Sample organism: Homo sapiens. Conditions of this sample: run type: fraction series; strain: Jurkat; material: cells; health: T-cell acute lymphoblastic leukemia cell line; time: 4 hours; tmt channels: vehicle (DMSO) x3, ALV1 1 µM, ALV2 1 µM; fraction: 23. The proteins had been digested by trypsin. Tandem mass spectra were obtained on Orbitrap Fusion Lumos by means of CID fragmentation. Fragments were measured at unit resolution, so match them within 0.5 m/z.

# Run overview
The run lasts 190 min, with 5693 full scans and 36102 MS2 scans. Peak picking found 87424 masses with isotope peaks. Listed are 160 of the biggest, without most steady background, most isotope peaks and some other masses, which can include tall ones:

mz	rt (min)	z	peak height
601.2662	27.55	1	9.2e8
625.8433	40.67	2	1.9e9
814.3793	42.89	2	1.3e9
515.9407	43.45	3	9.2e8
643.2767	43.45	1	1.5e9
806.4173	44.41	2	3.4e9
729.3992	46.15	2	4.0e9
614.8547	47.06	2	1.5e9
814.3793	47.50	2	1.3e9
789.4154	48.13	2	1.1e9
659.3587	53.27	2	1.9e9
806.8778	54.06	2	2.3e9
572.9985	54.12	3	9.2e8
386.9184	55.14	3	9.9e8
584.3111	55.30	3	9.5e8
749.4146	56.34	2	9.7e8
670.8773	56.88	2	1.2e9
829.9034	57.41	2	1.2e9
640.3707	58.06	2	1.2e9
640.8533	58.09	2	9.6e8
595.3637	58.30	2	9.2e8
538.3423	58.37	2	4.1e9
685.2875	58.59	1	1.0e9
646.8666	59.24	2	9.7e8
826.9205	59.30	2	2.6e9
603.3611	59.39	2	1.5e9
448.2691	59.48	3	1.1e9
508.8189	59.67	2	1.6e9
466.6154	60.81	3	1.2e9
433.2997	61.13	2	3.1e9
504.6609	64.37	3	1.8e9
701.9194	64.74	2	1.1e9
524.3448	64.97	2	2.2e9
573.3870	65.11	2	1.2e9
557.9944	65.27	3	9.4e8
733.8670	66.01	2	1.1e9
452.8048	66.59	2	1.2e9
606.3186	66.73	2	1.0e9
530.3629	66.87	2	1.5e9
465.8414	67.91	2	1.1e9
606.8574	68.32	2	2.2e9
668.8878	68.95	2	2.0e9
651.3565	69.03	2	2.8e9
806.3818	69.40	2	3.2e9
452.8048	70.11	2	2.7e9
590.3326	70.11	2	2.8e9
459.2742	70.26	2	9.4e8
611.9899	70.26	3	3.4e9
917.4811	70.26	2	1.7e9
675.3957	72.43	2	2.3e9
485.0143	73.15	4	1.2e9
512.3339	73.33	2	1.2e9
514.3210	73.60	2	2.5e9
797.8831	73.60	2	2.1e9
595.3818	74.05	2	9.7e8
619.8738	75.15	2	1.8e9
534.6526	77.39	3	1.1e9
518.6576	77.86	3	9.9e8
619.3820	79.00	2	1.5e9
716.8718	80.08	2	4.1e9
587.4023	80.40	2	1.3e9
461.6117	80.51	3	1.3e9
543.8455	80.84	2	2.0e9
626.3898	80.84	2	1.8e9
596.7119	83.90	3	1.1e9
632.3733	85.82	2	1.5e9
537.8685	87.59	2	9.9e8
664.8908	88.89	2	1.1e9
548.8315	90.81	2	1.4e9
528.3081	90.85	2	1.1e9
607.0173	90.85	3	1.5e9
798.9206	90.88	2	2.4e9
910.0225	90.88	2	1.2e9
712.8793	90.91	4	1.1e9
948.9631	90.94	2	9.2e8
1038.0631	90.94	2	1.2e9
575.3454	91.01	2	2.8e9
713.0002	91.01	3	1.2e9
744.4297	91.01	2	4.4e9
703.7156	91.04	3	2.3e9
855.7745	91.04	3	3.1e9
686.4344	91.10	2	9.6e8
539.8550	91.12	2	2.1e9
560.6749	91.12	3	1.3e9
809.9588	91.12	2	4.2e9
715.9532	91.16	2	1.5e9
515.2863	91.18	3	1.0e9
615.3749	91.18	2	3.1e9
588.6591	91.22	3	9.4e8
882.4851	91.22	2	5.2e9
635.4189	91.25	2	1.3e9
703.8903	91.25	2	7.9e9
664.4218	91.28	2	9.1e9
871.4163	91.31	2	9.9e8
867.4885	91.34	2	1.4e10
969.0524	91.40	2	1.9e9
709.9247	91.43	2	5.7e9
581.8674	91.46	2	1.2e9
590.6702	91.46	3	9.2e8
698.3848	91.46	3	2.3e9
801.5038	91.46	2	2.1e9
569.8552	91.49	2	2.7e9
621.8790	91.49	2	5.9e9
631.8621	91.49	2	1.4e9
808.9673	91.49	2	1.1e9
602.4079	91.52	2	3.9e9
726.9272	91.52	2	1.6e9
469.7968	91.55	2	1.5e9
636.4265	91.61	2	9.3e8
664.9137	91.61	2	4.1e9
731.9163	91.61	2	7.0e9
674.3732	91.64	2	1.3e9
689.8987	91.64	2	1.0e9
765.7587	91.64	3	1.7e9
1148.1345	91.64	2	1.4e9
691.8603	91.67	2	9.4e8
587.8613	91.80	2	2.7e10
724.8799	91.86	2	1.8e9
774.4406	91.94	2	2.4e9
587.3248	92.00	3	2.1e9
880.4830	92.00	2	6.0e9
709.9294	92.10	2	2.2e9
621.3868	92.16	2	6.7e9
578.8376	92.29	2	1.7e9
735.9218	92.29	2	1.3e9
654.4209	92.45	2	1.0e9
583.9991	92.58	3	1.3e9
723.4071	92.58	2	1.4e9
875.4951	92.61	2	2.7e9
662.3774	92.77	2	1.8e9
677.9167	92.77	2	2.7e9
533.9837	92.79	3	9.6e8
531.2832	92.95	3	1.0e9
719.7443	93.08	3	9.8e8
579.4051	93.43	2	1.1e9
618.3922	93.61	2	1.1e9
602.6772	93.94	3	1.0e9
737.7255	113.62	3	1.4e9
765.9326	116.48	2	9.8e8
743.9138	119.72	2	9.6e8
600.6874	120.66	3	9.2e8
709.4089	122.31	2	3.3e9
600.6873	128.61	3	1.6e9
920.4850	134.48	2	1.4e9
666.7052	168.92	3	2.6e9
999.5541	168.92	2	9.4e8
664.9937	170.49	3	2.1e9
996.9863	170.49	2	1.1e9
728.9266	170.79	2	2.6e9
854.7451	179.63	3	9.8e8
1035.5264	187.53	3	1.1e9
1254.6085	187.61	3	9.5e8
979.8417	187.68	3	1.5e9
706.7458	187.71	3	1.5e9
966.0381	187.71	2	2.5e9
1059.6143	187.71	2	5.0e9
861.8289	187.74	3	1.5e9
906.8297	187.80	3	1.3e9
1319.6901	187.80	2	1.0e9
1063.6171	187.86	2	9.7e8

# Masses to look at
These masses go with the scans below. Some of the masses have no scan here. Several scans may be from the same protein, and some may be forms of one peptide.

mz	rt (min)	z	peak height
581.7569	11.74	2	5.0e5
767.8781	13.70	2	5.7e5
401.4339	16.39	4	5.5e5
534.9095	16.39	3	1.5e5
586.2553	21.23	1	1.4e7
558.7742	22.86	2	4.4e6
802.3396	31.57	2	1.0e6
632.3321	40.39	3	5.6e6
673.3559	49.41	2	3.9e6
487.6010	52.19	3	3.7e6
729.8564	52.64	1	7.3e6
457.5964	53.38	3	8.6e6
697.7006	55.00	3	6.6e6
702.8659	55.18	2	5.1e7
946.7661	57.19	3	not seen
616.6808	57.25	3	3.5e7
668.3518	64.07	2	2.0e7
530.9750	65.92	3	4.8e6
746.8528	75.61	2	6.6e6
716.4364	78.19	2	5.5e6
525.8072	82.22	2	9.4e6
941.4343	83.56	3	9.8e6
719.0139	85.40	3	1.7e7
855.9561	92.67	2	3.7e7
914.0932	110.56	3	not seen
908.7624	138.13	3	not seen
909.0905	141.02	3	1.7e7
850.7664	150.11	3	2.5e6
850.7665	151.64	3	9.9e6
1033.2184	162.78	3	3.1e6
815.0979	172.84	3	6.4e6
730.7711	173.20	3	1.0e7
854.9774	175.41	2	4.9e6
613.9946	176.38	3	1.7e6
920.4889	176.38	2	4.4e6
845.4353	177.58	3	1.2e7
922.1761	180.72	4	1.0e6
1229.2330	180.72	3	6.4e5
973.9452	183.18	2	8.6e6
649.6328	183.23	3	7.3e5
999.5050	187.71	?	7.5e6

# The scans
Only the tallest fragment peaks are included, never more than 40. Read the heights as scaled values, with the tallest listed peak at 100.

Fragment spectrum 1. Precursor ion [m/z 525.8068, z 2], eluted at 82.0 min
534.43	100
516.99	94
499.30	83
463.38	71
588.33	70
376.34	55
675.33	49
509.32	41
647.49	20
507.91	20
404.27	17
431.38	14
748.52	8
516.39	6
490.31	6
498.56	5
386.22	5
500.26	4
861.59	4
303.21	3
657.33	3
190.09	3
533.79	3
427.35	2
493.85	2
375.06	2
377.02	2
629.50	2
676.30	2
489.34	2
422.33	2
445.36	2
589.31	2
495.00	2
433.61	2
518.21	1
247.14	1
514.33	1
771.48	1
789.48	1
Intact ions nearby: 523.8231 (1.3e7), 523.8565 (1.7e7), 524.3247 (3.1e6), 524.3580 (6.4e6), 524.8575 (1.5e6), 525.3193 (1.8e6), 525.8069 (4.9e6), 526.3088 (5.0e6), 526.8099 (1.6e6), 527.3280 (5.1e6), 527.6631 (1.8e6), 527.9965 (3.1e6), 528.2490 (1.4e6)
Marked peaks: b1 (190.09), b2 (303.21), y5++ (375.06), y1 (376.34), b3-H2O (386.22), b3 (404.27), y6++ (431.38), y2 (463.38), b4-H2O (499.30), b4-H2O isotope (500.26), y3-H2O (516.39), precursor-H2O++ (516.99), y3 (534.43), b5 (588.33), b5 isotope (589.31), y4-H2O (629.50), y4 (647.49), b6-H2O (657.33), b6 (675.33), b6 isotope (676.30), y5 (748.52), y6 (861.59)
Sequence: [+42.0106]-M[+15.9949]LTLASK[+229.1629]
Reliability: very high
Protein: NEDD8-conjugating enzyme UBE2F (UBE2F, Q969M7)

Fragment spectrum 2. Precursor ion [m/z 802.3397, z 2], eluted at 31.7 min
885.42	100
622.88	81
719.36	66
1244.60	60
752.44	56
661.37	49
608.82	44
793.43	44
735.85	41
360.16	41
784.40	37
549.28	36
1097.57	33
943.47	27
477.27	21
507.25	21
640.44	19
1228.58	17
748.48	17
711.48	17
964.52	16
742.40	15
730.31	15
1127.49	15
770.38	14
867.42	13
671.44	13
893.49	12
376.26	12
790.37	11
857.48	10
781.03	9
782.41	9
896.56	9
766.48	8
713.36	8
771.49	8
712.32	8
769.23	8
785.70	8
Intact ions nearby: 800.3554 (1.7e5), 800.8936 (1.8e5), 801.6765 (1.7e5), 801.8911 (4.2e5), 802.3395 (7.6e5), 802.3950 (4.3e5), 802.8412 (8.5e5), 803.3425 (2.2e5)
Marked peaks: y3 (360.16), y4 (507.25), b9++ or y10-H2O++ (549.28), b10++ (622.88), b5 (661.37), b11++ (671.44), y6 (719.36), b6-H2O (730.31), b12++ (735.85), b6 (748.48), precursor-H2O++ (793.43), a7 (857.48), b7-H2O (867.42), b7 (885.42), y8 (943.47), b8-H2O (964.52), b9 (1097.57), b10 (1244.60)
Sequence: [+229.1629]-DGSGDSHPDFPED
Reliability: very high
Protein: Peptidyl-prolyl cis-trans isomerase D (PPID, Q08752)

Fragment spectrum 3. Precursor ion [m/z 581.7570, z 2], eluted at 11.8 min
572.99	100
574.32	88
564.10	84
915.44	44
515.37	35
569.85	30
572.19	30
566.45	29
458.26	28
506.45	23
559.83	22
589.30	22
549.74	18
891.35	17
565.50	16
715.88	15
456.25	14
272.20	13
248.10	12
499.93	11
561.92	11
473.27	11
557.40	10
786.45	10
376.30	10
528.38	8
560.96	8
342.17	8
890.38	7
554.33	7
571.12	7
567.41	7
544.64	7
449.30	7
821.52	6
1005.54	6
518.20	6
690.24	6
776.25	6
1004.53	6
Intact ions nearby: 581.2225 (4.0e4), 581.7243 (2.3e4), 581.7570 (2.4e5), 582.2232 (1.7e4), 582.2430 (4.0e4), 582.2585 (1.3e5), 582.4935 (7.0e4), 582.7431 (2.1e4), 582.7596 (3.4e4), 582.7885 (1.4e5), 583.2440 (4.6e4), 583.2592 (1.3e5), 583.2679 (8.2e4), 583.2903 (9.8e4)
Marked peaks: y2 (248.10), b2-NH3 (456.25), b2 (473.27), b3-NH3 (557.40), y5-H2O (571.12), precursor-H2O++ (572.99), b3 (574.32), y5 (589.30), y6 (690.24), b5 (786.45), b6 (915.44)
Sequence: [+229.1629]-DQTPDEND
Reliability: very high
Protein: Insulin-like growth factor 2 mRNA-binding protein 1 (IGF2BP1, Q9NZI8) (or a close relative)

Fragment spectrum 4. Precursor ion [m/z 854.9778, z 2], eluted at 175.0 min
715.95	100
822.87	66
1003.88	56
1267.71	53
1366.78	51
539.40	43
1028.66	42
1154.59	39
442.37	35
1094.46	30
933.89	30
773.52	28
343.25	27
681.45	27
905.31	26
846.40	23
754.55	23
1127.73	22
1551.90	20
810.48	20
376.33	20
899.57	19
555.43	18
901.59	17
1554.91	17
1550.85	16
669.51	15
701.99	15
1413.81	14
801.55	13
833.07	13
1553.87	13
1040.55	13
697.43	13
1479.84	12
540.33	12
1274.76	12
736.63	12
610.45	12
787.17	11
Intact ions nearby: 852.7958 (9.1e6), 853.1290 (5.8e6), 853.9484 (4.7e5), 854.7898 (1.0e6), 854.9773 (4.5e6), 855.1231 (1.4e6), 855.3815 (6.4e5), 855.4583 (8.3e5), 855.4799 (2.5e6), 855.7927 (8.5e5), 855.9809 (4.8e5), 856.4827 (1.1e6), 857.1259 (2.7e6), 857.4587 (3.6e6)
Marked peaks: b1 (343.25), b2 (442.37), b3 (555.43), b4 (669.51), y5 (681.45), b10++ (715.95), y6 (810.48), b6 (899.57), b7 (1028.66), y8 (1040.55), b8 (1127.73), y9 (1154.59), y10 (1267.71), b9 (1274.76), y11 (1366.78), b10-NH3 (1413.81)
Sequence: [+229.1629]-LVINTEEVFRPY
Reliability: very high
Protein: DNA-dependent protein kinase catalytic subunit (PRKDC, P78527)

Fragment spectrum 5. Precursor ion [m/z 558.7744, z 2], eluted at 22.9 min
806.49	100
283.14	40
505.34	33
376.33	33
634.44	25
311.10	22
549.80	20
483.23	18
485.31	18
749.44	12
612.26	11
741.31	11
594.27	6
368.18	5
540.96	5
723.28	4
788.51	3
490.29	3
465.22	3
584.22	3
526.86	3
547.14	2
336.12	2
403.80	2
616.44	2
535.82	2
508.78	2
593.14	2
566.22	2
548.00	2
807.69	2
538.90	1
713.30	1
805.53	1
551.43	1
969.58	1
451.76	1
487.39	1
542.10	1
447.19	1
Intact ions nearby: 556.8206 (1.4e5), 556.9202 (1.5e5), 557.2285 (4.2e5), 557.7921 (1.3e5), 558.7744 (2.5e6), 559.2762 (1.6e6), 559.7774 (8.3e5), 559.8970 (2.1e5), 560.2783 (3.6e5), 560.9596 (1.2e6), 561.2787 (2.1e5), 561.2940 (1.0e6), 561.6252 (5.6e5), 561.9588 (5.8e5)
Marked peaks: a2 (283.14), b2 (311.10), b3 (368.18), y1 (376.33), y5++ (403.80), b4-H2O (465.22), b4 (483.23), y6++ (485.31), y2 (505.34), precursor-H2O++ (549.80), a5 (584.22), b5-H2O (594.27), b5 (612.26), y3-H2O (616.44), y3 (634.44), b6-H2O (723.28), b6 (741.31), y4 (749.44), y5-H2O (788.51), y5 (806.49)
Sequence: FYGDEEK[+229.1629]
Reliability: very high
Protein: Calreticulin (CALR, P27797)

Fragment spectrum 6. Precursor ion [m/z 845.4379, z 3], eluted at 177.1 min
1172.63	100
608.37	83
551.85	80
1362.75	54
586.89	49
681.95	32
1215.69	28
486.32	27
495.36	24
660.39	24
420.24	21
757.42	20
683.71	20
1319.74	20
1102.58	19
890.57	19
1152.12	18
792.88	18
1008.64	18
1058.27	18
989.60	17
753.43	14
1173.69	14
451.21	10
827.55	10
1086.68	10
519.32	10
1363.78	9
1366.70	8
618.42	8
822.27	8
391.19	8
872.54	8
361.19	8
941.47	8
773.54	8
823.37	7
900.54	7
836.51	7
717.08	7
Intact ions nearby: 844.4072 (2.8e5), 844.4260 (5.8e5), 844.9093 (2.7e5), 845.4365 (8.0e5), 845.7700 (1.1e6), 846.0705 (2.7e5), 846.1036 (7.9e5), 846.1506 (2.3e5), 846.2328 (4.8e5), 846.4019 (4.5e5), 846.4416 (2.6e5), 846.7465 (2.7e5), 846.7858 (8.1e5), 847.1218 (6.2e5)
Marked peaks: b1 (361.19), y4 (420.24), b7++ (495.36), y5 (519.32), b8++ (551.85), y12++ (586.89), b9++ (608.37), y6 (618.42), y13++ (660.39), b10++ (681.95), y14++ (717.08), y15++ (773.54), y9 (890.57), b7 (989.60), b17++ (1008.64), b18++ (1058.27), b19++ (1086.68), b8 (1102.58), b20++ (1152.12), y12 (1172.63), y12 isotope (1173.69), b9 (1215.69), y13 (1319.74), b10 (1362.75), b10 isotope (1363.78)
Sequence: [+229.1629]-MPGQC[+57.0215]SVLLFPGQGSQVVGMGR
Reliability: high
Protein: Malonyl-CoA-acyl carrier protein transacylase, mitochondrial (MCAT, Q8IVS2)

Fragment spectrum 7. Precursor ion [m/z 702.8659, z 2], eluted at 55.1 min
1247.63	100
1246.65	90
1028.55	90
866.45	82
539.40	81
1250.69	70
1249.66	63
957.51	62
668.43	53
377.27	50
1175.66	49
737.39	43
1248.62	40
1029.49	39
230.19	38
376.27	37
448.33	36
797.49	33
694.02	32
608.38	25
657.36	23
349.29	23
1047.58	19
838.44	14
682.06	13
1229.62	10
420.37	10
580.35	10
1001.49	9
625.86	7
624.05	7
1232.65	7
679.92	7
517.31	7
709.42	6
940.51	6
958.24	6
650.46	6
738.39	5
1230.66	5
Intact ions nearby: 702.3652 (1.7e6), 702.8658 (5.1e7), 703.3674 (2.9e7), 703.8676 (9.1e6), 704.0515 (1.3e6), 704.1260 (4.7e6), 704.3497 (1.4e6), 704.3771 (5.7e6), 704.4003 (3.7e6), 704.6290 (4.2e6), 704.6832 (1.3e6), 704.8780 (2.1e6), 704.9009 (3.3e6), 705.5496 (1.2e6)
Marked peaks: a1 (349.29), y1 (376.27), b1 (377.27), a2 (420.37), b2 (448.33), y2 (539.40), a3 (580.35), b3 (608.38), y3-H2O (650.46), y3 (668.43), precursor-H2O++ (694.02), a4 (709.42), b4 (737.39), b4 isotope (738.39), y4 (797.49), a5 (838.44), b5 (866.45), y5-NH3 (940.51), y5 (957.51), a6 (1001.49), y6 (1028.55)
Sequence: [+229.1629]-FAC[+57.0215]EEYK[+229.1629]
Reliability: very high
Protein: Histone-lysine N-methyltransferase SETD2 (SETD2, Q9BYW2)

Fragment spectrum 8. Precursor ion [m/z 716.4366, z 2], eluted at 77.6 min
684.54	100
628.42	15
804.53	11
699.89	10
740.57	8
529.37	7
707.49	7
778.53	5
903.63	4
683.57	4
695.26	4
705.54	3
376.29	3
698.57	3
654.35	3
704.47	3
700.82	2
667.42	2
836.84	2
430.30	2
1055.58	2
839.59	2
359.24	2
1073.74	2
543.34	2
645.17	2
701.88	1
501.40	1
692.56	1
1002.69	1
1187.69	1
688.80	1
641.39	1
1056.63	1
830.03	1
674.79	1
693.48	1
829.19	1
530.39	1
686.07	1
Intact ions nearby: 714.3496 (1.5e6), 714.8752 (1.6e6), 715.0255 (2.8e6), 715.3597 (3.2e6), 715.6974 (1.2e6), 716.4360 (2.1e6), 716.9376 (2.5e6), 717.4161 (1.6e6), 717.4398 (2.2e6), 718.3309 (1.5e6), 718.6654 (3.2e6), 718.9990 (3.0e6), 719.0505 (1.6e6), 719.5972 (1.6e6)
Marked peaks: y1 (376.29), b3 (529.37), b3 isotope (530.39), b4 (628.42), y5 (804.53), y6 (903.63)
Sequence: [+229.1629]-EAVVPIM[+15.9949]AK[+229.1629]
Reliability: very high
Protein: Lysosomal thioesterase PPT2 (PPT2, Q9UMR5)

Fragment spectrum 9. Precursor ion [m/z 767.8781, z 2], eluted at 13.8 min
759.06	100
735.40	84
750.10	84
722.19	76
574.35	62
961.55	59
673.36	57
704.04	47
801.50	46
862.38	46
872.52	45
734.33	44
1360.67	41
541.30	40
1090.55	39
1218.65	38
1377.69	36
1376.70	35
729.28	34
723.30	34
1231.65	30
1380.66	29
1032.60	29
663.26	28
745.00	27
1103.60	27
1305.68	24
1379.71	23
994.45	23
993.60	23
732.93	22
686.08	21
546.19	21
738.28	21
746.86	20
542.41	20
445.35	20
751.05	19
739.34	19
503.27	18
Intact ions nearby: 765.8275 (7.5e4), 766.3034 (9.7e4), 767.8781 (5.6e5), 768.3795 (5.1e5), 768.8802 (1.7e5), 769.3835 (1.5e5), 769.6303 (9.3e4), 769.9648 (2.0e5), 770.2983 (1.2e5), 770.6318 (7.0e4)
Marked peaks: b2 (445.35), y4 (503.27), y9++ or a3 (546.19), b3 (574.35), y5 (663.26), b4 (673.36), y6 (734.33), precursor-H2O++ (759.06), b5 (801.50), y7 (862.38), b6 (872.52), y8 (961.55), b7 (1032.60), y9 (1090.55), b8 (1103.60), y10 (1218.65), b9 (1231.65), b10 (1360.67)
Sequence: [+229.1629]-SQEVQAC[+57.0215]AQER
Reliability: very high
Protein: Nuclear apoptosis-inducing factor 1 (NAIF1, Q69YI7)

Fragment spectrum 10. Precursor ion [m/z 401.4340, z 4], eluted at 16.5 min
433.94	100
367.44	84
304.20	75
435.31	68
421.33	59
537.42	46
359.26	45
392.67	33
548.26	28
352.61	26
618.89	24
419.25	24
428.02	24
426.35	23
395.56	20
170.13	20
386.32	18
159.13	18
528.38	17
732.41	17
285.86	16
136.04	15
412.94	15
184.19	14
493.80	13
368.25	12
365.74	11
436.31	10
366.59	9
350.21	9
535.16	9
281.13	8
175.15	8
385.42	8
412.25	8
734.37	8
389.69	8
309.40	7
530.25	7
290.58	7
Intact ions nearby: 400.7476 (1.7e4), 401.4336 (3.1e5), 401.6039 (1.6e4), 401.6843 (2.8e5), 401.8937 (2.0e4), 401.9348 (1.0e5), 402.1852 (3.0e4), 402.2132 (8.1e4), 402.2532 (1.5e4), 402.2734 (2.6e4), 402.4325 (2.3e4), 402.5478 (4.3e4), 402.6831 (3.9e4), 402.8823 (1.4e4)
Marked peaks: Y immonium (136.04), W immonium (159.13), y1 (175.15), b1++ (184.19), b5+++ (290.58), y2 (304.20), b3++ (309.40), y9+++ (412.94), y3 (419.25), b5-H2O++ (426.35), b8+++ (433.94), b5++ (435.31), y7++ (493.80), b6++ or y8-H2O++ (528.38), y8++ (537.42), y4 (548.26), y9++ (618.89), b4 (732.41), y5 (734.37)
Sequence: [+229.1629]-HYSDHWEDER
Reliability: very high
Protein: Histone-lysine N-methyltransferase SETD2 (SETD2, Q9BYW2)

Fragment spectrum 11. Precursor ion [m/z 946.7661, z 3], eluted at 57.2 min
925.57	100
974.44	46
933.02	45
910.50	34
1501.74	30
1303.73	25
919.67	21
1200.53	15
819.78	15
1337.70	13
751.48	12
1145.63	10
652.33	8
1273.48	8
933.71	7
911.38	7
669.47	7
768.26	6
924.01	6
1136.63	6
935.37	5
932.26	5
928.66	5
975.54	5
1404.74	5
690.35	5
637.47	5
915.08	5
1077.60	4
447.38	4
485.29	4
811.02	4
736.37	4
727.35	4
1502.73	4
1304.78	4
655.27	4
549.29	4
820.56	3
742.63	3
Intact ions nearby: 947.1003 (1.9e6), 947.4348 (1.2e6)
Marked peaks: y2 (447.38), b3 (549.29), y9++ (652.33), b9++ (669.47), y4 (690.35), y11++ (751.48), b11++ (768.26), y12-H2O++ (811.02), y12++ (819.78), y14-H2O++ (924.01), y14++ (933.02), b6 (974.44), b6 isotope (975.54), y7 (1077.60), y17-H2O++ (1136.63), y17++ (1145.63), b8 (1200.53), y9 (1303.73), y9 isotope (1304.78), b9 (1337.70), y10 (1404.74), y11 (1501.74), y11 isotope (1502.73)
Sequence: [+229.1629]-M[+15.9949]GDFYDPEHPTPEEEENEAK[+229.1629]
Reliability: very high
Protein: Histone-lysine N-methyltransferase SETD2 (SETD2, Q9BYW2)

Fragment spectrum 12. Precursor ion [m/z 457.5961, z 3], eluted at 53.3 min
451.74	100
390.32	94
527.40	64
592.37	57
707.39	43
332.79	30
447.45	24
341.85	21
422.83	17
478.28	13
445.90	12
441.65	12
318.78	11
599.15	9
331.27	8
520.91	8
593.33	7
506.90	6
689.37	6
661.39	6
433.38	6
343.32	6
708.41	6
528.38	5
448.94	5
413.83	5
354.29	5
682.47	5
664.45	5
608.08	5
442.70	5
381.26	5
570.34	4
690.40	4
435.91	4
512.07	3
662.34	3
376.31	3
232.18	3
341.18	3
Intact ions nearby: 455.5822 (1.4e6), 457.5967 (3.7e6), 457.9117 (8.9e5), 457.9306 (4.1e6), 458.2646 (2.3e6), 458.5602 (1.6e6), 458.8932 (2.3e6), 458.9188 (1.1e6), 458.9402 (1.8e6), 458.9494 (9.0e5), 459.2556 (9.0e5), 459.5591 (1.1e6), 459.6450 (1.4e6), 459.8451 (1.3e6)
Marked peaks: y2 (232.18), y3 (331.27), b4++ (332.79), b1 (343.32), y6++ (354.29), b5++ (390.32), y7++ (422.83), b6++ (447.45), precursor-H2O+++ (451.74), y4 (478.28), b7++ (520.91), b3 (527.40), b3 isotope (528.38), b8++ (570.34), y5 (592.37), y5 isotope (593.33), b9++ (599.15), b4 (664.45), y6 (707.39), y6 isotope (708.41)
Sequence: [+229.1629]-ILAHN[+0.9840]NFVGR
Reliability: high
Lower-ranked matches: [+229.1629]-ILAHNN[+0.9840]FVGR (very low)
Protein: Insulin-like growth factor 2 mRNA-binding protein 1 (IGF2BP1, Q9NZI8) (or a close relative)

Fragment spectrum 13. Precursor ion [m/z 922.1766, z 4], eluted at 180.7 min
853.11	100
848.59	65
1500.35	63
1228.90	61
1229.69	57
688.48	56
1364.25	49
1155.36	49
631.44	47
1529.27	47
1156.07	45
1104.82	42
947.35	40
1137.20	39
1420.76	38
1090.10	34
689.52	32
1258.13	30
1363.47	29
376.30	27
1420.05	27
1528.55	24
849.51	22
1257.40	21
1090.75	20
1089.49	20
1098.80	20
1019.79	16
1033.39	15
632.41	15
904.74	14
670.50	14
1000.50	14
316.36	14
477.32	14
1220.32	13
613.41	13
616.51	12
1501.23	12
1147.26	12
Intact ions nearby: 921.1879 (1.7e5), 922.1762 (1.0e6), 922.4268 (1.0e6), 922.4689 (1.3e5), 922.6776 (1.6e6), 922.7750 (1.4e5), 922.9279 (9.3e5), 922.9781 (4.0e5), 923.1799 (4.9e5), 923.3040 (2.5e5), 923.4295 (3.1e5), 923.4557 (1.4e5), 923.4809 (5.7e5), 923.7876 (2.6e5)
Marked peaks: y4++ (316.36), y1 (376.30), y2 (477.32), y4-H2O (613.41), y4 (631.44), y4 isotope (632.41), y5-H2O (670.50), y5 (688.48), y5 isotope (689.52), y6 (848.59), y6 isotope (849.51), b18++ (1033.39), b19++ (1089.49), b20++ (1155.36), b21++ (1228.90), b22++ (1257.40), b24++ (1363.47), b25++ (1420.05), b27++ (1528.55)
Sequence: LFPNSLDQTDMHGDSEYNIMFGPDIC[+57.0215]GPGTK[+229.1629]
Reliability: high
Protein: Calreticulin (CALR, P27797)

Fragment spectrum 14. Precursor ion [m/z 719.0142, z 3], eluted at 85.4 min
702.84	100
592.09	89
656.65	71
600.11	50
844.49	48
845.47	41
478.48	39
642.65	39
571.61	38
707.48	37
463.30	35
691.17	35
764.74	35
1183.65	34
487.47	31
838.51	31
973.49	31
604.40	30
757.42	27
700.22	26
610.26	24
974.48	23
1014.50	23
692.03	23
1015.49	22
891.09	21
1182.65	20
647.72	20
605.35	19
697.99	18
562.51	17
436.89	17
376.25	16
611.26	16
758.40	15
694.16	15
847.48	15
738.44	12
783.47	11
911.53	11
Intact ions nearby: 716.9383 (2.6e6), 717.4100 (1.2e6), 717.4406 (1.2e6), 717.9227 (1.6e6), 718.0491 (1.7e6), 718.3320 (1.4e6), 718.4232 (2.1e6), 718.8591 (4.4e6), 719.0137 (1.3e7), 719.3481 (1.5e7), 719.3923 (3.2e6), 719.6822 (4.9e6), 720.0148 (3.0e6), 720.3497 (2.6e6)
Marked peaks: b5++ (436.89), y3 (463.30), b6++ (487.47), b8-H2O++ (562.51), b8++ (571.61), y10++ (592.09), b9++ (600.11), y4 (610.26), y11++ (642.65), b10++ (656.65), b11++ (700.22), y5 (757.42), y5 isotope (758.40), y6 (844.49), b6 (973.49), b6 isotope (974.48), y8 (1014.50), y10 (1182.65)
Sequence: [+229.1629]-HQETM[+15.9949]TPAGLSFFQC[+57.0215]R
Reliability: very high
Protein: Large ribosomal subunit protein mL38 (MRPL38, Q96DV4)

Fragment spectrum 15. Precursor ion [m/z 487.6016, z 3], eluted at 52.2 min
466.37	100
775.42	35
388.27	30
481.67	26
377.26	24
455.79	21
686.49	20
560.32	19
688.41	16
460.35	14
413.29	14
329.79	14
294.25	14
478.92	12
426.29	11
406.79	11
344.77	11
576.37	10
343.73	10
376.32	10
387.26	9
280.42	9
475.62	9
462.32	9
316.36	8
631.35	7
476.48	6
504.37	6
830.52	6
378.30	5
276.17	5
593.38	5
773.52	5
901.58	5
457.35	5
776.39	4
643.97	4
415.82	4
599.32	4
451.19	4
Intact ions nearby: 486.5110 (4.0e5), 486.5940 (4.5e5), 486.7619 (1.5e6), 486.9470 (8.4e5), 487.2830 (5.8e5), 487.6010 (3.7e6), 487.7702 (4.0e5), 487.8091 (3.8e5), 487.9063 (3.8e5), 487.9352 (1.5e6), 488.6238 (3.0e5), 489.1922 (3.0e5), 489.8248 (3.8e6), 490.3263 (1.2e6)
Marked peaks: y2 (276.17), b3++ (294.25), y5++ (316.36), b4++ (343.73), y6++ (344.77), b1 (377.26), b5++ (387.26), y7++ (388.27), b6-H2O++ (406.79), y3 (413.29), b6++ (415.82), a2 (462.32), precursor-H2O+++ (481.67), y4 (560.32), b9++ (593.38), y5 (631.35), b10++ (643.97), b4 (686.49), y6 (688.41), b5 (773.52), y7 (775.42), y7 isotope (776.39), b6 (830.52), b7 (901.58)
Sequence: [+229.1629]-M[+15.9949]LPVSGAFHTR
Reliability: very high
Protein: Malonyl-CoA-acyl carrier protein transacylase, mitochondrial (MCAT, Q8IVS2)

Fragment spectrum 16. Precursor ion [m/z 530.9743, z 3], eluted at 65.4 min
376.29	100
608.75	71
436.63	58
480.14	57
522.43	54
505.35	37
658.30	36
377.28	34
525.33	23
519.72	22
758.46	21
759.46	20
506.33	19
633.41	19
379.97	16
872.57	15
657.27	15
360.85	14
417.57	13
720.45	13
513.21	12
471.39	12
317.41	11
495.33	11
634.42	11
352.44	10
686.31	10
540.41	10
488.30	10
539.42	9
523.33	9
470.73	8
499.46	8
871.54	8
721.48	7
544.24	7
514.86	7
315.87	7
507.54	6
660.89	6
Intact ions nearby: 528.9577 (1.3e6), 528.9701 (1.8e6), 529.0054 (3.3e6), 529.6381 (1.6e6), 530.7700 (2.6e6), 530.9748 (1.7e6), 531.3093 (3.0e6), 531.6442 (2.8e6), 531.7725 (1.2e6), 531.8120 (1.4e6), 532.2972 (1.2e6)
Marked peaks: b4++ (315.87), y3++ or b1 (317.41), y4++ (360.85), y1 (376.29), y1 isotope (377.28), b5++ (379.97), y5++ (417.57), b6++ (436.63), b7++ (480.14), y2-NH3 (488.30), y2 (505.35), precursor-H2O+++ (525.33), b9++ (608.75), y3 (633.41), y4 (720.45), y4 isotope (721.48), b5 (758.46), b6 (871.54)
Sequence: [+229.1629]-SEIAQLSQEK[+229.1629]
Reliability: very high
Protein: Serologically defined colon cancer antigen 8 (SDCCAG8, Q86SQ7)

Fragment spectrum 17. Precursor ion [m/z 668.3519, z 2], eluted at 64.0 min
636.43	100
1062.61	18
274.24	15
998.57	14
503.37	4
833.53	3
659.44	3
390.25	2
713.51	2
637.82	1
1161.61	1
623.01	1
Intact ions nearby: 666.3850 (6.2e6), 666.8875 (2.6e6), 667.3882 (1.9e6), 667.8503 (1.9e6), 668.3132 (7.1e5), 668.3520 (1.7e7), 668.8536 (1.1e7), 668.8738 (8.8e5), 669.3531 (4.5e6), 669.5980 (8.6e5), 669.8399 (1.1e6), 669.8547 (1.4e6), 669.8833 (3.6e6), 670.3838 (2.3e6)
Marked peaks: y2 (274.24), b1 (390.25), b2 (503.37), precursor-H2O++ (659.44), b4 (713.51), y7 (833.53), b7 (1062.61), b8 (1161.61)
Sequence: [+229.1629]-C[+57.0215]LPLSM[+15.9949]DVR
Reliability: very high
Protein: Peroxisomal 2,4-dienoyl-CoA reductase [(3E)-enoyl-CoA-producing] (DECR2, Q9NUI1)

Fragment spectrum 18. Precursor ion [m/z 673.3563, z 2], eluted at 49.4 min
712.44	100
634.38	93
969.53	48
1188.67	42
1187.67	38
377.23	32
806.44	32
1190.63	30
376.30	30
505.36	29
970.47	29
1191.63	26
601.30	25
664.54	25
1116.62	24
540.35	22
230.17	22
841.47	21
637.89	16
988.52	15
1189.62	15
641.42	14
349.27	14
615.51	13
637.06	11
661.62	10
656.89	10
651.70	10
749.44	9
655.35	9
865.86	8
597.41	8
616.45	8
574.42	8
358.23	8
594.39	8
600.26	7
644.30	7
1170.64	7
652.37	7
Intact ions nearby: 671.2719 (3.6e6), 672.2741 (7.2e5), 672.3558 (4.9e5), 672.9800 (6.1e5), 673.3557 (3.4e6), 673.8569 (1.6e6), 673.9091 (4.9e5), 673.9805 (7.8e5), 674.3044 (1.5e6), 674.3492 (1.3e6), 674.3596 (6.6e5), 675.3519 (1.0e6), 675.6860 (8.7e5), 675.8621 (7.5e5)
Compared with scan 5, the neutral mass is about 229.16 Da heavier. The peaks in common include that scan's y1, y2, y3, y4 and y5. Moved by the same mass: scan 5's b2 to 540.35, b3 to 597.41, b4 to 712.44, b5 to 841.47, b6 to 970.47.
Marked peaks: a1 (349.27), y1-H2O (358.23), y1 (376.30), b1 (377.23), y2 (505.36), b2 (540.35), b3 (597.41), y3 (634.38), precursor-H2O++ (664.54), b4 (712.44), y4 (749.44), y5 (806.44), b5 (841.47), y6 (969.53), b6 (970.47)
Sequence: [+229.1629]-FYGDEEK[+229.1629]
Reliability: very high
Protein: Calreticulin (CALR, P27797)

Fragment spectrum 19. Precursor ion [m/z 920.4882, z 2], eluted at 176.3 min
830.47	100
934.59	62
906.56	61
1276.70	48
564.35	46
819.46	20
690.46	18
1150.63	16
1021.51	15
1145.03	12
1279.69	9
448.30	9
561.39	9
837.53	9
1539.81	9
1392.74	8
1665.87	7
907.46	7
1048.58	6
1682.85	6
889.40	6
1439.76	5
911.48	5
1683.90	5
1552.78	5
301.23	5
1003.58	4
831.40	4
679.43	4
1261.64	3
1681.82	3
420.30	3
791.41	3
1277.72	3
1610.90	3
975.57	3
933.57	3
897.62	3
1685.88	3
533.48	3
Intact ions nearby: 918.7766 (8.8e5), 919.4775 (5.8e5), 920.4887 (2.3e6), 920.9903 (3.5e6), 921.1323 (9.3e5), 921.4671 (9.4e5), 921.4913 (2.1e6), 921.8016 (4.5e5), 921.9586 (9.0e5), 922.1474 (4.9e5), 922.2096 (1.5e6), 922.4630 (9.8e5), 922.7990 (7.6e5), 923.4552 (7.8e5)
Marked peaks: b1 (301.23), a2 (420.30), b2 (448.30), a3 (533.48), b3 (561.39), y4 (564.35), y5 (679.43), b4 (690.46), a5 (791.41), b5 (819.46), y7 (906.56), y7 isotope (907.46), precursor-H2O++ (911.48), b6 (934.59), y8-H2O (1003.58), y8 (1021.51), b7 (1048.58), y9 (1150.63), y10-H2O (1261.64), b9 (1276.70), b9 isotope (1277.72), y10 (1279.69), y11 (1392.74), b10 (1439.76), y12 (1539.81), b11 (1552.78), b12 (1665.87)
Sequence: [+229.1629]-AFLEEN[+0.9840]NLDYIIR
Reliability: high
Lower-ranked matches: [+229.1629]-AFLEENN[+0.9840]LDYIIR (very low)
Protein: Serine/threonine-protein phosphatase 5 (PPP5C, P53041)

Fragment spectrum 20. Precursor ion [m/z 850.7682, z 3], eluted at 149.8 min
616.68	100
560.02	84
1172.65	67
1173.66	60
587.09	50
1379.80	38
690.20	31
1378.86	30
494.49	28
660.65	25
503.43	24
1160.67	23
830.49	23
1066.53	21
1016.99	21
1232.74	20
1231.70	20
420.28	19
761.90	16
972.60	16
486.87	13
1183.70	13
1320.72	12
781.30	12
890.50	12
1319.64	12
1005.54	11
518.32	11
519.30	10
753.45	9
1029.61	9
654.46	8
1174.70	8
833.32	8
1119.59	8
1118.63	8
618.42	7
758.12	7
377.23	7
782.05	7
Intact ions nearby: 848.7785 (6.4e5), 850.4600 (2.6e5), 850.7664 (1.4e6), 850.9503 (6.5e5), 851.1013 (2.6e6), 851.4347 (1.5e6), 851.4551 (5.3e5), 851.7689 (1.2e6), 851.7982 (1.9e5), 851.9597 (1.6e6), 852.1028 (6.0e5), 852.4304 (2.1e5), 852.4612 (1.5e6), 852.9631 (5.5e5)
Compared with scan 6, the neutral mass is about 15.99 Da heavier. Recurring here: scan 6's y4, y5, y6, y9, y12, y12++, y13 and y13++. Shifted by that mass, divided by the ion's charge: that scan's b1 to 377.23, b7 to 1005.54, b8 to 1118.63, b8++ to 560.02, b9 to 1231.70.
Marked peaks: b1 (377.23), y4 (420.28), a3 or b7++ (503.43), y5 (519.30), b8++ (560.02), y12++ (587.09), b9++ (616.68), y6 (618.42), y13++ (660.65), b10++ (690.20), b12-H2O++ (758.12), y9 (890.50), b7 (1005.54), b17++ (1016.99), b18++ (1066.53), b8 (1118.63), y12 (1172.65), y12 isotope (1173.66), b9 (1231.70), y13 (1319.64), b10 (1378.86)
Sequence: [+229.1629]-M[+15.9949]PGQC[+57.0215]SVLLFPGQGSQVVGMGR
Reliability: high
Protein: Malonyl-CoA-acyl carrier protein transacylase, mitochondrial (MCAT, Q8IVS2)

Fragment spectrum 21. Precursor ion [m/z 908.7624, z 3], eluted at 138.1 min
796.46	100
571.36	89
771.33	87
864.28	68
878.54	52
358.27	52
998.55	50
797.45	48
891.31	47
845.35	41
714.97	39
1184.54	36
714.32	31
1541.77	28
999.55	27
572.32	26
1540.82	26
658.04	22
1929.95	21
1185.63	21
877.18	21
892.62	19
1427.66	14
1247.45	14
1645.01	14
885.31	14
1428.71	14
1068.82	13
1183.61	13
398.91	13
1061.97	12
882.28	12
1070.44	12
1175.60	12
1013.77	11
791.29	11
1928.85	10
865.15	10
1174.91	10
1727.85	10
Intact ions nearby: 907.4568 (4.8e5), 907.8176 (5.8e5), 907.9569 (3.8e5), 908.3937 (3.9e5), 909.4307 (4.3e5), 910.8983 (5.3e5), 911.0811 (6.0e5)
Marked peaks: b1 (358.27), y7++ (398.91), y5 (571.36), y5 isotope (572.32), b10++ (658.04), b11++ (714.32), b12++ (771.33), y7 (796.46), y7 isotope (797.45), b13++ (864.28), y9 (998.55), y9 isotope (999.55), b16++ (1013.77), b17-H2O++ (1068.82), y10 (1184.54), y10 isotope (1185.63), b20++ (1247.45), b11 (1427.66), b11 isotope (1428.71), b12 (1540.82), b12 isotope (1541.77), b15 (1928.85)
Sequence: [+229.1629]-QPPDSGPMC[+57.0215]DLLWSDPQPQNGR
Reliability: high
Protein: Serine/threonine-protein phosphatase 5 (PPP5C, P53041)

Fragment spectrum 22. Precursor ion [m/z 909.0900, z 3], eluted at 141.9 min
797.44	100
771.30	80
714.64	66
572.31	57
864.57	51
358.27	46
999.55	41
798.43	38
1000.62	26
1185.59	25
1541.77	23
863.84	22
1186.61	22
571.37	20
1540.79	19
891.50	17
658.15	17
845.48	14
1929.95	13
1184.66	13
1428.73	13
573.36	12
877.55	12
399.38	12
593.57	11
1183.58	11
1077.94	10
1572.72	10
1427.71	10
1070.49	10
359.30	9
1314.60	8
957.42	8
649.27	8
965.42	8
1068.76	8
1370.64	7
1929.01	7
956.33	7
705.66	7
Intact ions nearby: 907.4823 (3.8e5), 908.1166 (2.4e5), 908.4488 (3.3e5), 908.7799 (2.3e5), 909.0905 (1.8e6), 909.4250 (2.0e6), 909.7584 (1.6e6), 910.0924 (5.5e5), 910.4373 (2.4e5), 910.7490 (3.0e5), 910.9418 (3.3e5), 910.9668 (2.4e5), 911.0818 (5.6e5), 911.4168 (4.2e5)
Compared with scan 21, this peptide measures about 0.98 Da heavier. Recurring here: scan 21's b1, b11, b11++, b12, b12++, b13++, b15 and y7++.
Marked peaks: b1 (358.27), b1 isotope (359.30), y7++ (399.38), y5 (572.31), y5 isotope (573.36), y10++ (593.57), b11-H2O++ (705.66), b11++ (714.64), b12++ (771.30), y7 (797.44), y7 isotope (798.43), b13++ (863.84), b7-NH3 (891.50), b15++ (965.42), y9 (999.55), y9 isotope (1000.62), b17-H2O++ (1068.76), b17++ (1077.94), y21++ (1184.66), y10 (1185.59), y10 isotope (1186.61), b10 (1314.60), b11 (1427.71), b12 (1540.79), b12 isotope (1541.77), b15 (1929.01)
Sequence: [+229.1629]-QPPDSGPMC[+57.0215]DLLWSDPQPQN[+0.9840]GR
Reliability: moderate
Lower-ranked matches: [+229.1629]-QPPDSGPMC[+57.0215]DLLWSDPQ[+0.9840]PQNGR (very low); [+229.1629]-QPPDSGPMC[+57.0215]DLLWSDPQPQ[+0.9840]NGR (very low)
Protein: Serine/threonine-protein phosphatase 5 (PPP5C, P53041)

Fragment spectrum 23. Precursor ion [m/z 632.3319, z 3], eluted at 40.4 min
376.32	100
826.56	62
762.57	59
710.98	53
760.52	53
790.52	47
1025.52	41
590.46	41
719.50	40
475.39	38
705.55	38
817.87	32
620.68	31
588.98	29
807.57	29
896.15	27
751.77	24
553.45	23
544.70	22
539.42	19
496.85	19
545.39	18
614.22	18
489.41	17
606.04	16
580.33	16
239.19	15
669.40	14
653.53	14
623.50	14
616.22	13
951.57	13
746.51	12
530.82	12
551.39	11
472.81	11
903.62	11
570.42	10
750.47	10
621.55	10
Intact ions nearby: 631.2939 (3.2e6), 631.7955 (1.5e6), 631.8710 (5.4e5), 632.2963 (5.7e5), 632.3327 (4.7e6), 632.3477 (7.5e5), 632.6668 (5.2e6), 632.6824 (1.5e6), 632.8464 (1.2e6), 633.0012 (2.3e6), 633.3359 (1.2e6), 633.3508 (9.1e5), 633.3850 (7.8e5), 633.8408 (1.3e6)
Marked peaks: y1 (376.32), y2 (475.39), b10++ (496.85), y14+++ (551.39), b11++ (553.45), y8++ (570.42), b12++ (588.98), y3 (590.46), y9++ (606.04), b6 (614.22), b13++ (653.53), y12++ (705.55), b14++ (710.98), y4 (719.50), b15++ (760.52), y13++ (762.57), y5 (790.52), y14++ (826.56), y6 (903.62)
Sequence: NEQNGAAAHVIAEDVK[+229.1629]
Reliability: very high
Protein: DNA-directed RNA polymerase II subunit RPB1 (POLR2A, P24928)

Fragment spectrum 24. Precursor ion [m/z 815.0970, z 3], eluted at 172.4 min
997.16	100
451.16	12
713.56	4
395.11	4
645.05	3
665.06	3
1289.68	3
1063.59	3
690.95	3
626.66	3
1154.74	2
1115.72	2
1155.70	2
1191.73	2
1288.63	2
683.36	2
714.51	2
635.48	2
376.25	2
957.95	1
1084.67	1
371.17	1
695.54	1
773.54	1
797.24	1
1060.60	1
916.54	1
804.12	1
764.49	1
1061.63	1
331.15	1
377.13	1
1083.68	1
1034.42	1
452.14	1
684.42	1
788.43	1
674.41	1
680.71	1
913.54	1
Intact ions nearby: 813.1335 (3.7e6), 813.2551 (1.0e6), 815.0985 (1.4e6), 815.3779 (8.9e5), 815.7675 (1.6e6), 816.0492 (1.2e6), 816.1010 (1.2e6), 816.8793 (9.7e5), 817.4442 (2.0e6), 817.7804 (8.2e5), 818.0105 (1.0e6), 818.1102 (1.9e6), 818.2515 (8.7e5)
Marked peaks: y6++ (395.11), y10++ (665.06), b11++ (690.95), y11-H2O++ (713.56), y8 (1063.59), b9 (1115.72), y9 (1191.73)
Sequence: [+229.1629]-DVVMVGLGDHQFQMQLLQR
Reliability: high
Protein: Condensin-2 complex subunit G2 (NCAPG2, Q86XI2)

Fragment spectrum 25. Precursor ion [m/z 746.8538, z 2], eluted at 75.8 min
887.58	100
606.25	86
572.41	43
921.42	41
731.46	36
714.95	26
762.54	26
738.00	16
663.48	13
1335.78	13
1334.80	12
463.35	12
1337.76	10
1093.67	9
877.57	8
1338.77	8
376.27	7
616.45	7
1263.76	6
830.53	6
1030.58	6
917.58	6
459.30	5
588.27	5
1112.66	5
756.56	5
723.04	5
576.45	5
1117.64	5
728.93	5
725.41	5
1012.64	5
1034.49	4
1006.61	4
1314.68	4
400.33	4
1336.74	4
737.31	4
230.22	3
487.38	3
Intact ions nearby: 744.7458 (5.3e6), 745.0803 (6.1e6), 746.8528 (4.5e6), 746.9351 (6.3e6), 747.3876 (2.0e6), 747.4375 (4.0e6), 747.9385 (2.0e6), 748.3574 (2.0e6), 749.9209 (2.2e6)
Marked peaks: b2 (459.30), b3 (572.41), y5-H2O (588.27), y5 (606.25), y6 (737.31), precursor-H2O++ (738.00), b5 (756.56), b6 (887.58), y8 (921.42), y9 (1034.49), b8 (1112.66), b10 (1314.68)
Sequence: [+229.1629]-TQLPSMPQSDC[+57.0215]
Reliability: very high
Protein: Serologically defined colon cancer antigen 8 (SDCCAG8, Q86SQ7)

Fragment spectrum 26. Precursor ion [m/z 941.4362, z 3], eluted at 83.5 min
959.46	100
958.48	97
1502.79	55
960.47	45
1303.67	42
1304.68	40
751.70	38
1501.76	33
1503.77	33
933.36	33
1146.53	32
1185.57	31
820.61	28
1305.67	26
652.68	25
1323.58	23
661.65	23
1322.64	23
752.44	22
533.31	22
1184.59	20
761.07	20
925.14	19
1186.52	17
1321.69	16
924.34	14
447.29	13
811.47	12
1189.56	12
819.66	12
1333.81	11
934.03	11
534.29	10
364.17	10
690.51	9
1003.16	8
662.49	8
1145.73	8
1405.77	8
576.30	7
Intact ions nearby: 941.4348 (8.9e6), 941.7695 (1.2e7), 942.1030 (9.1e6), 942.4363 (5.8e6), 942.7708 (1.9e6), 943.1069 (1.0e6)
Compared with scan 11, this peptide measures about 15.99 Da lighter. Recurring here: scan 11's y2, y4, y9, y11, y11++, y14++ and y17++. Moved by the same mass, divided by the ion's charge: scan 11's b3 to 533.31, b6 to 958.48, b8 to 1184.59, b9 to 1321.69, b9++ to 661.65.
Marked peaks: y2 (447.29), b3 (533.31), b3 isotope (534.29), y3 (576.30), y9++ or b9-H2O++ (652.68), b9++ (661.65), y4 (690.51), y11++ (751.70), y5 or y12++ (819.66), y14++ (933.36), b6 (958.48), y17++ (1145.73), b8 (1184.59), y8-NH3 (1189.56), y9 (1303.67), y9 isotope (1304.68), b9 (1321.69), y11 (1501.76)
Sequence: [+229.1629]-MGDFYDPEHPTPEEEENEAK[+229.1629]
Reliability: high
Protein: Histone-lysine N-methyltransferase SETD2 (SETD2, Q9BYW2)

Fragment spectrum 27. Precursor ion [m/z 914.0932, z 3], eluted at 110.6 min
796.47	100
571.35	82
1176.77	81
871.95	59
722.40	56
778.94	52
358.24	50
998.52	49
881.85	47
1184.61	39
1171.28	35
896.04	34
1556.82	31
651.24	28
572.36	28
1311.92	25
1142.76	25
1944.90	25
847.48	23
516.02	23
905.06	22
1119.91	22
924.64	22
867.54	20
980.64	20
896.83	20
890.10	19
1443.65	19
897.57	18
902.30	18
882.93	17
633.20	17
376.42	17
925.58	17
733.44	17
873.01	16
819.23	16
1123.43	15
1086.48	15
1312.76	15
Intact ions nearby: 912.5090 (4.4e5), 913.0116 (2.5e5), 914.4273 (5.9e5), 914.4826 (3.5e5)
Against scan 21, the neutral mass is about 15.99 Da heavier. Recurring here: that scan's b1, y5, y7, y9 and y10. Moved by the same mass, divided by the ion's charge: that scan's b11 to 1443.65, b11++ to 722.40, b12 to 1556.82, b12++ to 778.94, b13++ to 871.95.
Marked peaks: b1 (358.24), y5 (571.35), y5 isotope (572.36), b11++ (722.40), b12++ (778.94), y7 (796.47), b13++ (871.95), y9 (998.52), y10 (1184.61), b11 (1443.65), b12 (1556.82), b15 (1944.90)
Sequence: [+229.1629]-QPPDSGPM[+15.9949]C[+57.0215]DLLWSDPQPQNGR
Reliability: high
Protein: Serine/threonine-protein phosphatase 5 (PPP5C, P53041)

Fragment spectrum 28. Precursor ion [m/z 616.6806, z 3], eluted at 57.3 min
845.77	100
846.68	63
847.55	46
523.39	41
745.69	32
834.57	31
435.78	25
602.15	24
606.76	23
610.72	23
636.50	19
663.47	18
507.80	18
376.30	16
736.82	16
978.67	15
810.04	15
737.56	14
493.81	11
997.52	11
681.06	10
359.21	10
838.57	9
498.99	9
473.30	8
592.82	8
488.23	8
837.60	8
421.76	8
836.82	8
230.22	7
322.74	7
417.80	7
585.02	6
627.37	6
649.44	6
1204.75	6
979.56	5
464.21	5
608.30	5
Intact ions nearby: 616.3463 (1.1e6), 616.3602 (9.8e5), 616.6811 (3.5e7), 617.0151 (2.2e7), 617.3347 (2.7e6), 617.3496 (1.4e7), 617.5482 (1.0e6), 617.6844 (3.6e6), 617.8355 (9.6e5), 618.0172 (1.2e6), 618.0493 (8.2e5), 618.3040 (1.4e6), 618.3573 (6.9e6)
Marked peaks: b3++ (322.74), b1 (359.21), y1 (376.30), y5++ (417.80), b5++ (435.78), b6++ (464.21), b2 (488.23), b7-H2O++ (498.99), b7++ (507.80), y2 (523.39), b9++ (606.76), precursor-H2O+++ (610.72), b3-NH3 (627.37), y3 (636.50), b10++ (663.47), y10++ (681.06), y4 (737.56), y11++ (745.69), y5 (834.57), y7 (978.67), y7 isotope (979.56), b7-NH3 (997.52), y9 (1204.75)
Sequence: [+229.1629]-EERPEGSPTLFK[+229.1629]
Reliability: very high
Protein: Retinoic acid-induced protein 1 (RAI1, Q7Z5J4)

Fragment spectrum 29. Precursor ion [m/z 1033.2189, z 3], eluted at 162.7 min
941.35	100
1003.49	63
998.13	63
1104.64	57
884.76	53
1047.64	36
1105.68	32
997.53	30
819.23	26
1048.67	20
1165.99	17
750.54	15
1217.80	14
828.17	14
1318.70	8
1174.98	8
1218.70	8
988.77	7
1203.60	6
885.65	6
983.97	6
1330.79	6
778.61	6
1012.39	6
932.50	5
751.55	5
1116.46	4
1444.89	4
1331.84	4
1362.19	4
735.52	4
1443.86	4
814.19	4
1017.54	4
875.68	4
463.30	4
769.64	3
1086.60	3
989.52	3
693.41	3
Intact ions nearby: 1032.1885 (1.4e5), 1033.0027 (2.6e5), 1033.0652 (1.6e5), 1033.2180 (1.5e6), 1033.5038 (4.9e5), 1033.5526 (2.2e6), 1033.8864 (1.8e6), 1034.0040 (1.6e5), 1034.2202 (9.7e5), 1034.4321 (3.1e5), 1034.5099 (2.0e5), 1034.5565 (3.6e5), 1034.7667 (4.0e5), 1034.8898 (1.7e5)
Marked peaks: y2 (463.30), y4 (693.41), y5 (750.54), y5 isotope (751.55), b13++ (778.61), b14-H2O++ (819.23), b14++ (828.17), b15++ (884.76), b16++ (941.35), b17++ (997.53), y8 (1047.64), y8 isotope (1048.67), y9-H2O (1086.60), y9 (1104.64), y9 isotope (1105.68), b21++ (1174.98), y10 (1217.80), y10 isotope (1218.70), y11 (1330.79), y11 isotope (1331.84), y12 (1443.86), y12 isotope (1444.89)
Sequence: [+229.1629]-AGWGSPC[+57.0215]HLSGESVILLGPTVGTESK[+229.1629]
Reliability: high
Protein: Retinoic acid-induced protein 1 (RAI1, Q7Z5J4)

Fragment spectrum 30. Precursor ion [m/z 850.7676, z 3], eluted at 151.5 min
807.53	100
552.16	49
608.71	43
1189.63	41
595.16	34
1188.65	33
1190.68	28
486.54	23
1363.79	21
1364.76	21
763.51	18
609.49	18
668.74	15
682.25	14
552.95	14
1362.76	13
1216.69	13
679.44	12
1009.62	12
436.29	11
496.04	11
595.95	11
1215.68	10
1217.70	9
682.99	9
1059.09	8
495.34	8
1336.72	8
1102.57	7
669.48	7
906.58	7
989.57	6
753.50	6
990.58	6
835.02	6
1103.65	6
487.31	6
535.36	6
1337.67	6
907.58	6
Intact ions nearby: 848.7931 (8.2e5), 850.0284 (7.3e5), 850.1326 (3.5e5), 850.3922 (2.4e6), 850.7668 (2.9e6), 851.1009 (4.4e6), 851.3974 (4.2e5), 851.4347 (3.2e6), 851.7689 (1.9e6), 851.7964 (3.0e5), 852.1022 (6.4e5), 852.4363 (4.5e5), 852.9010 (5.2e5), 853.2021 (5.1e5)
Compared with scan 6, the neutral mass is about 15.99 Da heavier. Recurring here: scan 6's b7, b7++, b8, b8++, b9, b9++ and b10. Shifted by that mass, divided by the ion's charge: that scan's y4 to 436.29, y5 to 535.36, y9 to 906.58, y12++ to 595.16, y13++ to 668.74.
Marked peaks: y4 (436.29), b7++ (495.34), y5 (535.36), b8++ (552.16), y12++ (595.16), b9++ (608.71), y13++ (668.74), y9 (906.58), b7 (989.57), y19-H2O++ (1009.62), b8 (1102.57), b8 isotope (1103.65), y12 or b21++ (1188.65), b9 (1215.68), b10 (1362.76)
Sequence: [+229.1629]-MPGQC[+57.0215]SVLLFPGQGSQVVGM[+15.9949]GR
Reliability: high
Protein: Malonyl-CoA-acyl carrier protein transacylase, mitochondrial (MCAT, Q8IVS2)

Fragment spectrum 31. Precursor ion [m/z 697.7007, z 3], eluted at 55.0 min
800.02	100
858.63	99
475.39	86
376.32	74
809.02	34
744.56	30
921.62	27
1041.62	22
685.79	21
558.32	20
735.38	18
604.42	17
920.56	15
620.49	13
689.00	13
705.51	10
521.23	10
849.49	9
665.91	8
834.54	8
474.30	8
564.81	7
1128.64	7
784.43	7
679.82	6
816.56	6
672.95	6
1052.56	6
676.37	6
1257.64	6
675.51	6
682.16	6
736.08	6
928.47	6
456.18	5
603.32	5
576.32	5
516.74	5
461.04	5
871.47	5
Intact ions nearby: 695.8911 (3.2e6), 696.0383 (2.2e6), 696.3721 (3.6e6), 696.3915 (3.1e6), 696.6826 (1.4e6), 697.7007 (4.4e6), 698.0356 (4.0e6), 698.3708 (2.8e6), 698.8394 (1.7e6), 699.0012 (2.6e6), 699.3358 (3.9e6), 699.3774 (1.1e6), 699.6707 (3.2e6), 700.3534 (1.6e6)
Marked peaks: y1 (376.32), y2 (475.39), b8++ (521.23), b3 (558.32), b9++ (564.81), y3 (604.42), b10-H2O++ (620.49), y4 (705.51), b12-H2O++ (735.38), b12++ (744.56), b5 (784.43), b13-H2O++ (800.02), b13++ (809.02), y5-H2O (816.56), y5 (834.54), b14-H2O++ (849.49), b14++ (858.63), b6 (871.47), b7 (928.47), b8 (1041.62), b9 (1128.64), b10 (1257.64)
Sequence: [+229.1629]-AQEPESGLSEETQ[+0.9840]VK[+229.1629]
Reliability: very high
Protein: DNA-dependent protein kinase catalytic subunit (PRKDC, P78527)

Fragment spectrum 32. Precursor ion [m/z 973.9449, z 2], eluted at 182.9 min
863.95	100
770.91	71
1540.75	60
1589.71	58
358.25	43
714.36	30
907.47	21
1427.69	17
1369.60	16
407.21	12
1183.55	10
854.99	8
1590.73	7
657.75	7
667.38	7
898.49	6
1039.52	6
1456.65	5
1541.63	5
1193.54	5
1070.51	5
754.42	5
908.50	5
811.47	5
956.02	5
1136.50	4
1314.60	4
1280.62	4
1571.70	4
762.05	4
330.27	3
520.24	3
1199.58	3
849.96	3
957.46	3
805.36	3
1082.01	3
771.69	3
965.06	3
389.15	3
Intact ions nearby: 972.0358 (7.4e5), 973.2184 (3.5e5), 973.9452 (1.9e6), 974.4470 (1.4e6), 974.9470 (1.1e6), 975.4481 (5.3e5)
Relative to scan 21, this peptide measures about 777.39 Da lighter. Shared peaks include that scan's b1, b11 and b12. Shifted by that mass: scan 21's y10 to 407.21 (y3 here).
Marked peaks: a1 (330.27), b1 (358.25), y3-H2O (389.15), y3 (407.21), y4 (520.24), b4 (667.38), b5 (754.42), b6 (811.47), precursor-H2O++ (965.06), y9 (1136.50), y10 (1193.54), b9 (1199.58), y11 (1280.62), b10 (1314.60), b11 (1427.69), b12 (1540.75), b12 isotope (1541.63), y14-H2O (1571.70), y14 (1589.71), y14 isotope (1590.73)
Sequence: [+229.1629]-QPPDSGPMC[+57.0215]DLLWSD
Reliability: very high
Protein: Serine/threonine-protein phosphatase 5 (PPP5C, P53041)

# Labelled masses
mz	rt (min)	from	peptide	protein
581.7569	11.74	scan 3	[+229.1629]-DQTPDEND	IGF2BP1 (or a close relative)
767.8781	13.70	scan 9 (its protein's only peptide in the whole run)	[+229.1629]-SQEVQAC[+57.0215]AQER	NAIF1 (rests on one peptide)
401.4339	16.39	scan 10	[+229.1629]-HYSDHWEDER	SETD2
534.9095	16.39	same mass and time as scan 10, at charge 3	[+229.1629]-HYSDHWEDER	SETD2
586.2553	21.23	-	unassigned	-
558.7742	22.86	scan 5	FYGDEEK[+229.1629]	CALR
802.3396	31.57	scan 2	[+229.1629]-DGSGDSHPDFPED	PPID
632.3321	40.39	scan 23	NEQNGAAAHVIAEDVK[+229.1629]	POLR2A
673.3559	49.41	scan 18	[+229.1629]-FYGDEEK[+229.1629]	CALR
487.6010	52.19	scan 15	[+229.1629]-M[+15.9949]LPVSGAFHTR	MCAT
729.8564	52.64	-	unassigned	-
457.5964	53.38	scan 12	[+229.1629]-ILAHN[+0.9840]NFVGR (site uncertain)	IGF2BP1 (or a close relative)
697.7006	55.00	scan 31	[+229.1629]-AQEPESGLSEETQ[+0.9840]VK[+229.1629]	PRKDC
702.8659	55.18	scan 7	[+229.1629]-FAC[+57.0215]EEYK[+229.1629]	SETD2
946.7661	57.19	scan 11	[+229.1629]-M[+15.9949]GDFYDPEHPTPEEEENEAK[+229.1629]	SETD2
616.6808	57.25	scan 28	[+229.1629]-EERPEGSPTLFK[+229.1629]	RAI1
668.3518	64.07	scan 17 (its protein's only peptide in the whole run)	[+229.1629]-C[+57.0215]LPLSM[+15.9949]DVR	DECR2 (rests on one peptide)
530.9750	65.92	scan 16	[+229.1629]-SEIAQLSQEK[+229.1629]	SDCCAG8
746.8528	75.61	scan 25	[+229.1629]-TQLPSMPQSDC[+57.0215]	SDCCAG8
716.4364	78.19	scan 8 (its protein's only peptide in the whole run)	[+229.1629]-EAVVPIM[+15.9949]AK[+229.1629]	PPT2 (rests on one peptide)
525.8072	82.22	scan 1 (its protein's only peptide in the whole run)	[+42.0106]-M[+15.9949]LTLASK[+229.1629]	UBE2F (rests on one peptide)
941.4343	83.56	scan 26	[+229.1629]-MGDFYDPEHPTPEEEENEAK[+229.1629]	SETD2
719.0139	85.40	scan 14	[+229.1629]-HQETM[+15.9949]TPAGLSFFQC[+57.0215]R	MRPL38
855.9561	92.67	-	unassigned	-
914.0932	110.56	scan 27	[+229.1629]-QPPDSGPM[+15.9949]C[+57.0215]DLLWSDPQPQNGR	PPP5C
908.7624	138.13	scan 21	[+229.1629]-QPPDSGPMC[+57.0215]DLLWSDPQPQNGR	PPP5C
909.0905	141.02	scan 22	[+229.1629]-QPPDSGPMC[+57.0215]DLLWSDPQPQN[+0.9840]GR (site uncertain)	PPP5C
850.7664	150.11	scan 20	[+229.1629]-M[+15.9949]PGQC[+57.0215]SVLLFPGQGSQVVGMGR	MCAT
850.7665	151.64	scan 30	[+229.1629]-MPGQC[+57.0215]SVLLFPGQGSQVVGM[+15.9949]GR	MCAT
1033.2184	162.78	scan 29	[+229.1629]-AGWGSPC[+57.0215]HLSGESVILLGPTVGTESK[+229.1629]	RAI1
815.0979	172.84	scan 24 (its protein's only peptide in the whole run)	[+229.1629]-DVVMVGLGDHQFQMQLLQR	NCAPG2 (rests on one peptide)
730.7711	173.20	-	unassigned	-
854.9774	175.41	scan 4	[+229.1629]-LVINTEEVFRPY	PRKDC
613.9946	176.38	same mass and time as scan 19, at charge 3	[+229.1629]-AFLEEN[+0.9840]NLDYIIR (site uncertain)	PPP5C
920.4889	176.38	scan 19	[+229.1629]-AFLEEN[+0.9840]NLDYIIR (site uncertain)	PPP5C
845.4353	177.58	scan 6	[+229.1629]-MPGQC[+57.0215]SVLLFPGQGSQVVGMGR	MCAT
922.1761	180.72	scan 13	LFPNSLDQTDMHGDSEYNIMFGPDIC[+57.0215]GPGTK[+229.1629]	CALR
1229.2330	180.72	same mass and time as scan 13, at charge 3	LFPNSLDQTDMHGDSEYNIMFGPDIC[+57.0215]GPGTK[+229.1629]	CALR
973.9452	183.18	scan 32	[+229.1629]-QPPDSGPMC[+57.0215]DLLWSD	PPP5C
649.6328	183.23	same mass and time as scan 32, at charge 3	[+229.1629]-QPPDSGPMC[+57.0215]DLLWSD	PPP5C
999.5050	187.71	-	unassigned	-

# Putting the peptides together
- Scans 3 and 12: 2 peptides of Insulin-like growth factor 2 mRNA-binding protein 1 (IGF2BP1, Q9NZI8). These scans cover residues 281-290 and 526-533 of its 577 residues. Each could also come from a close relative.
- Scans 4 and 31: 2 peptides of DNA-dependent protein kinase catalytic subunit (PRKDC, P78527). These scans cover residues 2149-2160 and 4091-4105 of its 4128 residues.
- Scans 5, 13 and 18: 2 peptides of Calreticulin (CALR, P27797). These scans cover residues 56-62 and 112-142 of its 417 residues.
- Scans 6, 15, 20 and 30: 2 peptides of Malonyl-CoA-acyl carrier protein transacylase, mitochondrial (MCAT, Q8IVS2). These scans cover residues 58-79 and 262-272 of its 390 residues.
- Scans 7, 10, 11 and 26: 3 peptides of Histone-lysine N-methyltransferase SETD2 (SETD2, Q9BYW2). These scans cover residues 12-31, 847-853 and 1096-1105 of its 2564 residues.
- Scans 16 and 25: 2 peptides of Serologically defined colon cancer antigen 8 (SDCCAG8, Q86SQ7). These scans cover residues 619-628 and 703-713 of its 713 residues.
- Scans 19, 21, 22, 27 and 32: 3 peptides of Serine/threonine-protein phosphatase 5 (PPP5C, P53041). These scans cover residues 374-395 and 413-425 of its 499 residues.
- Scans 28 and 29: 2 peptides of Retinoic acid-induced protein 1 (RAI1, Q7Z5J4). These scans cover residues 912-937 and 1260-1271 of its 1906 residues.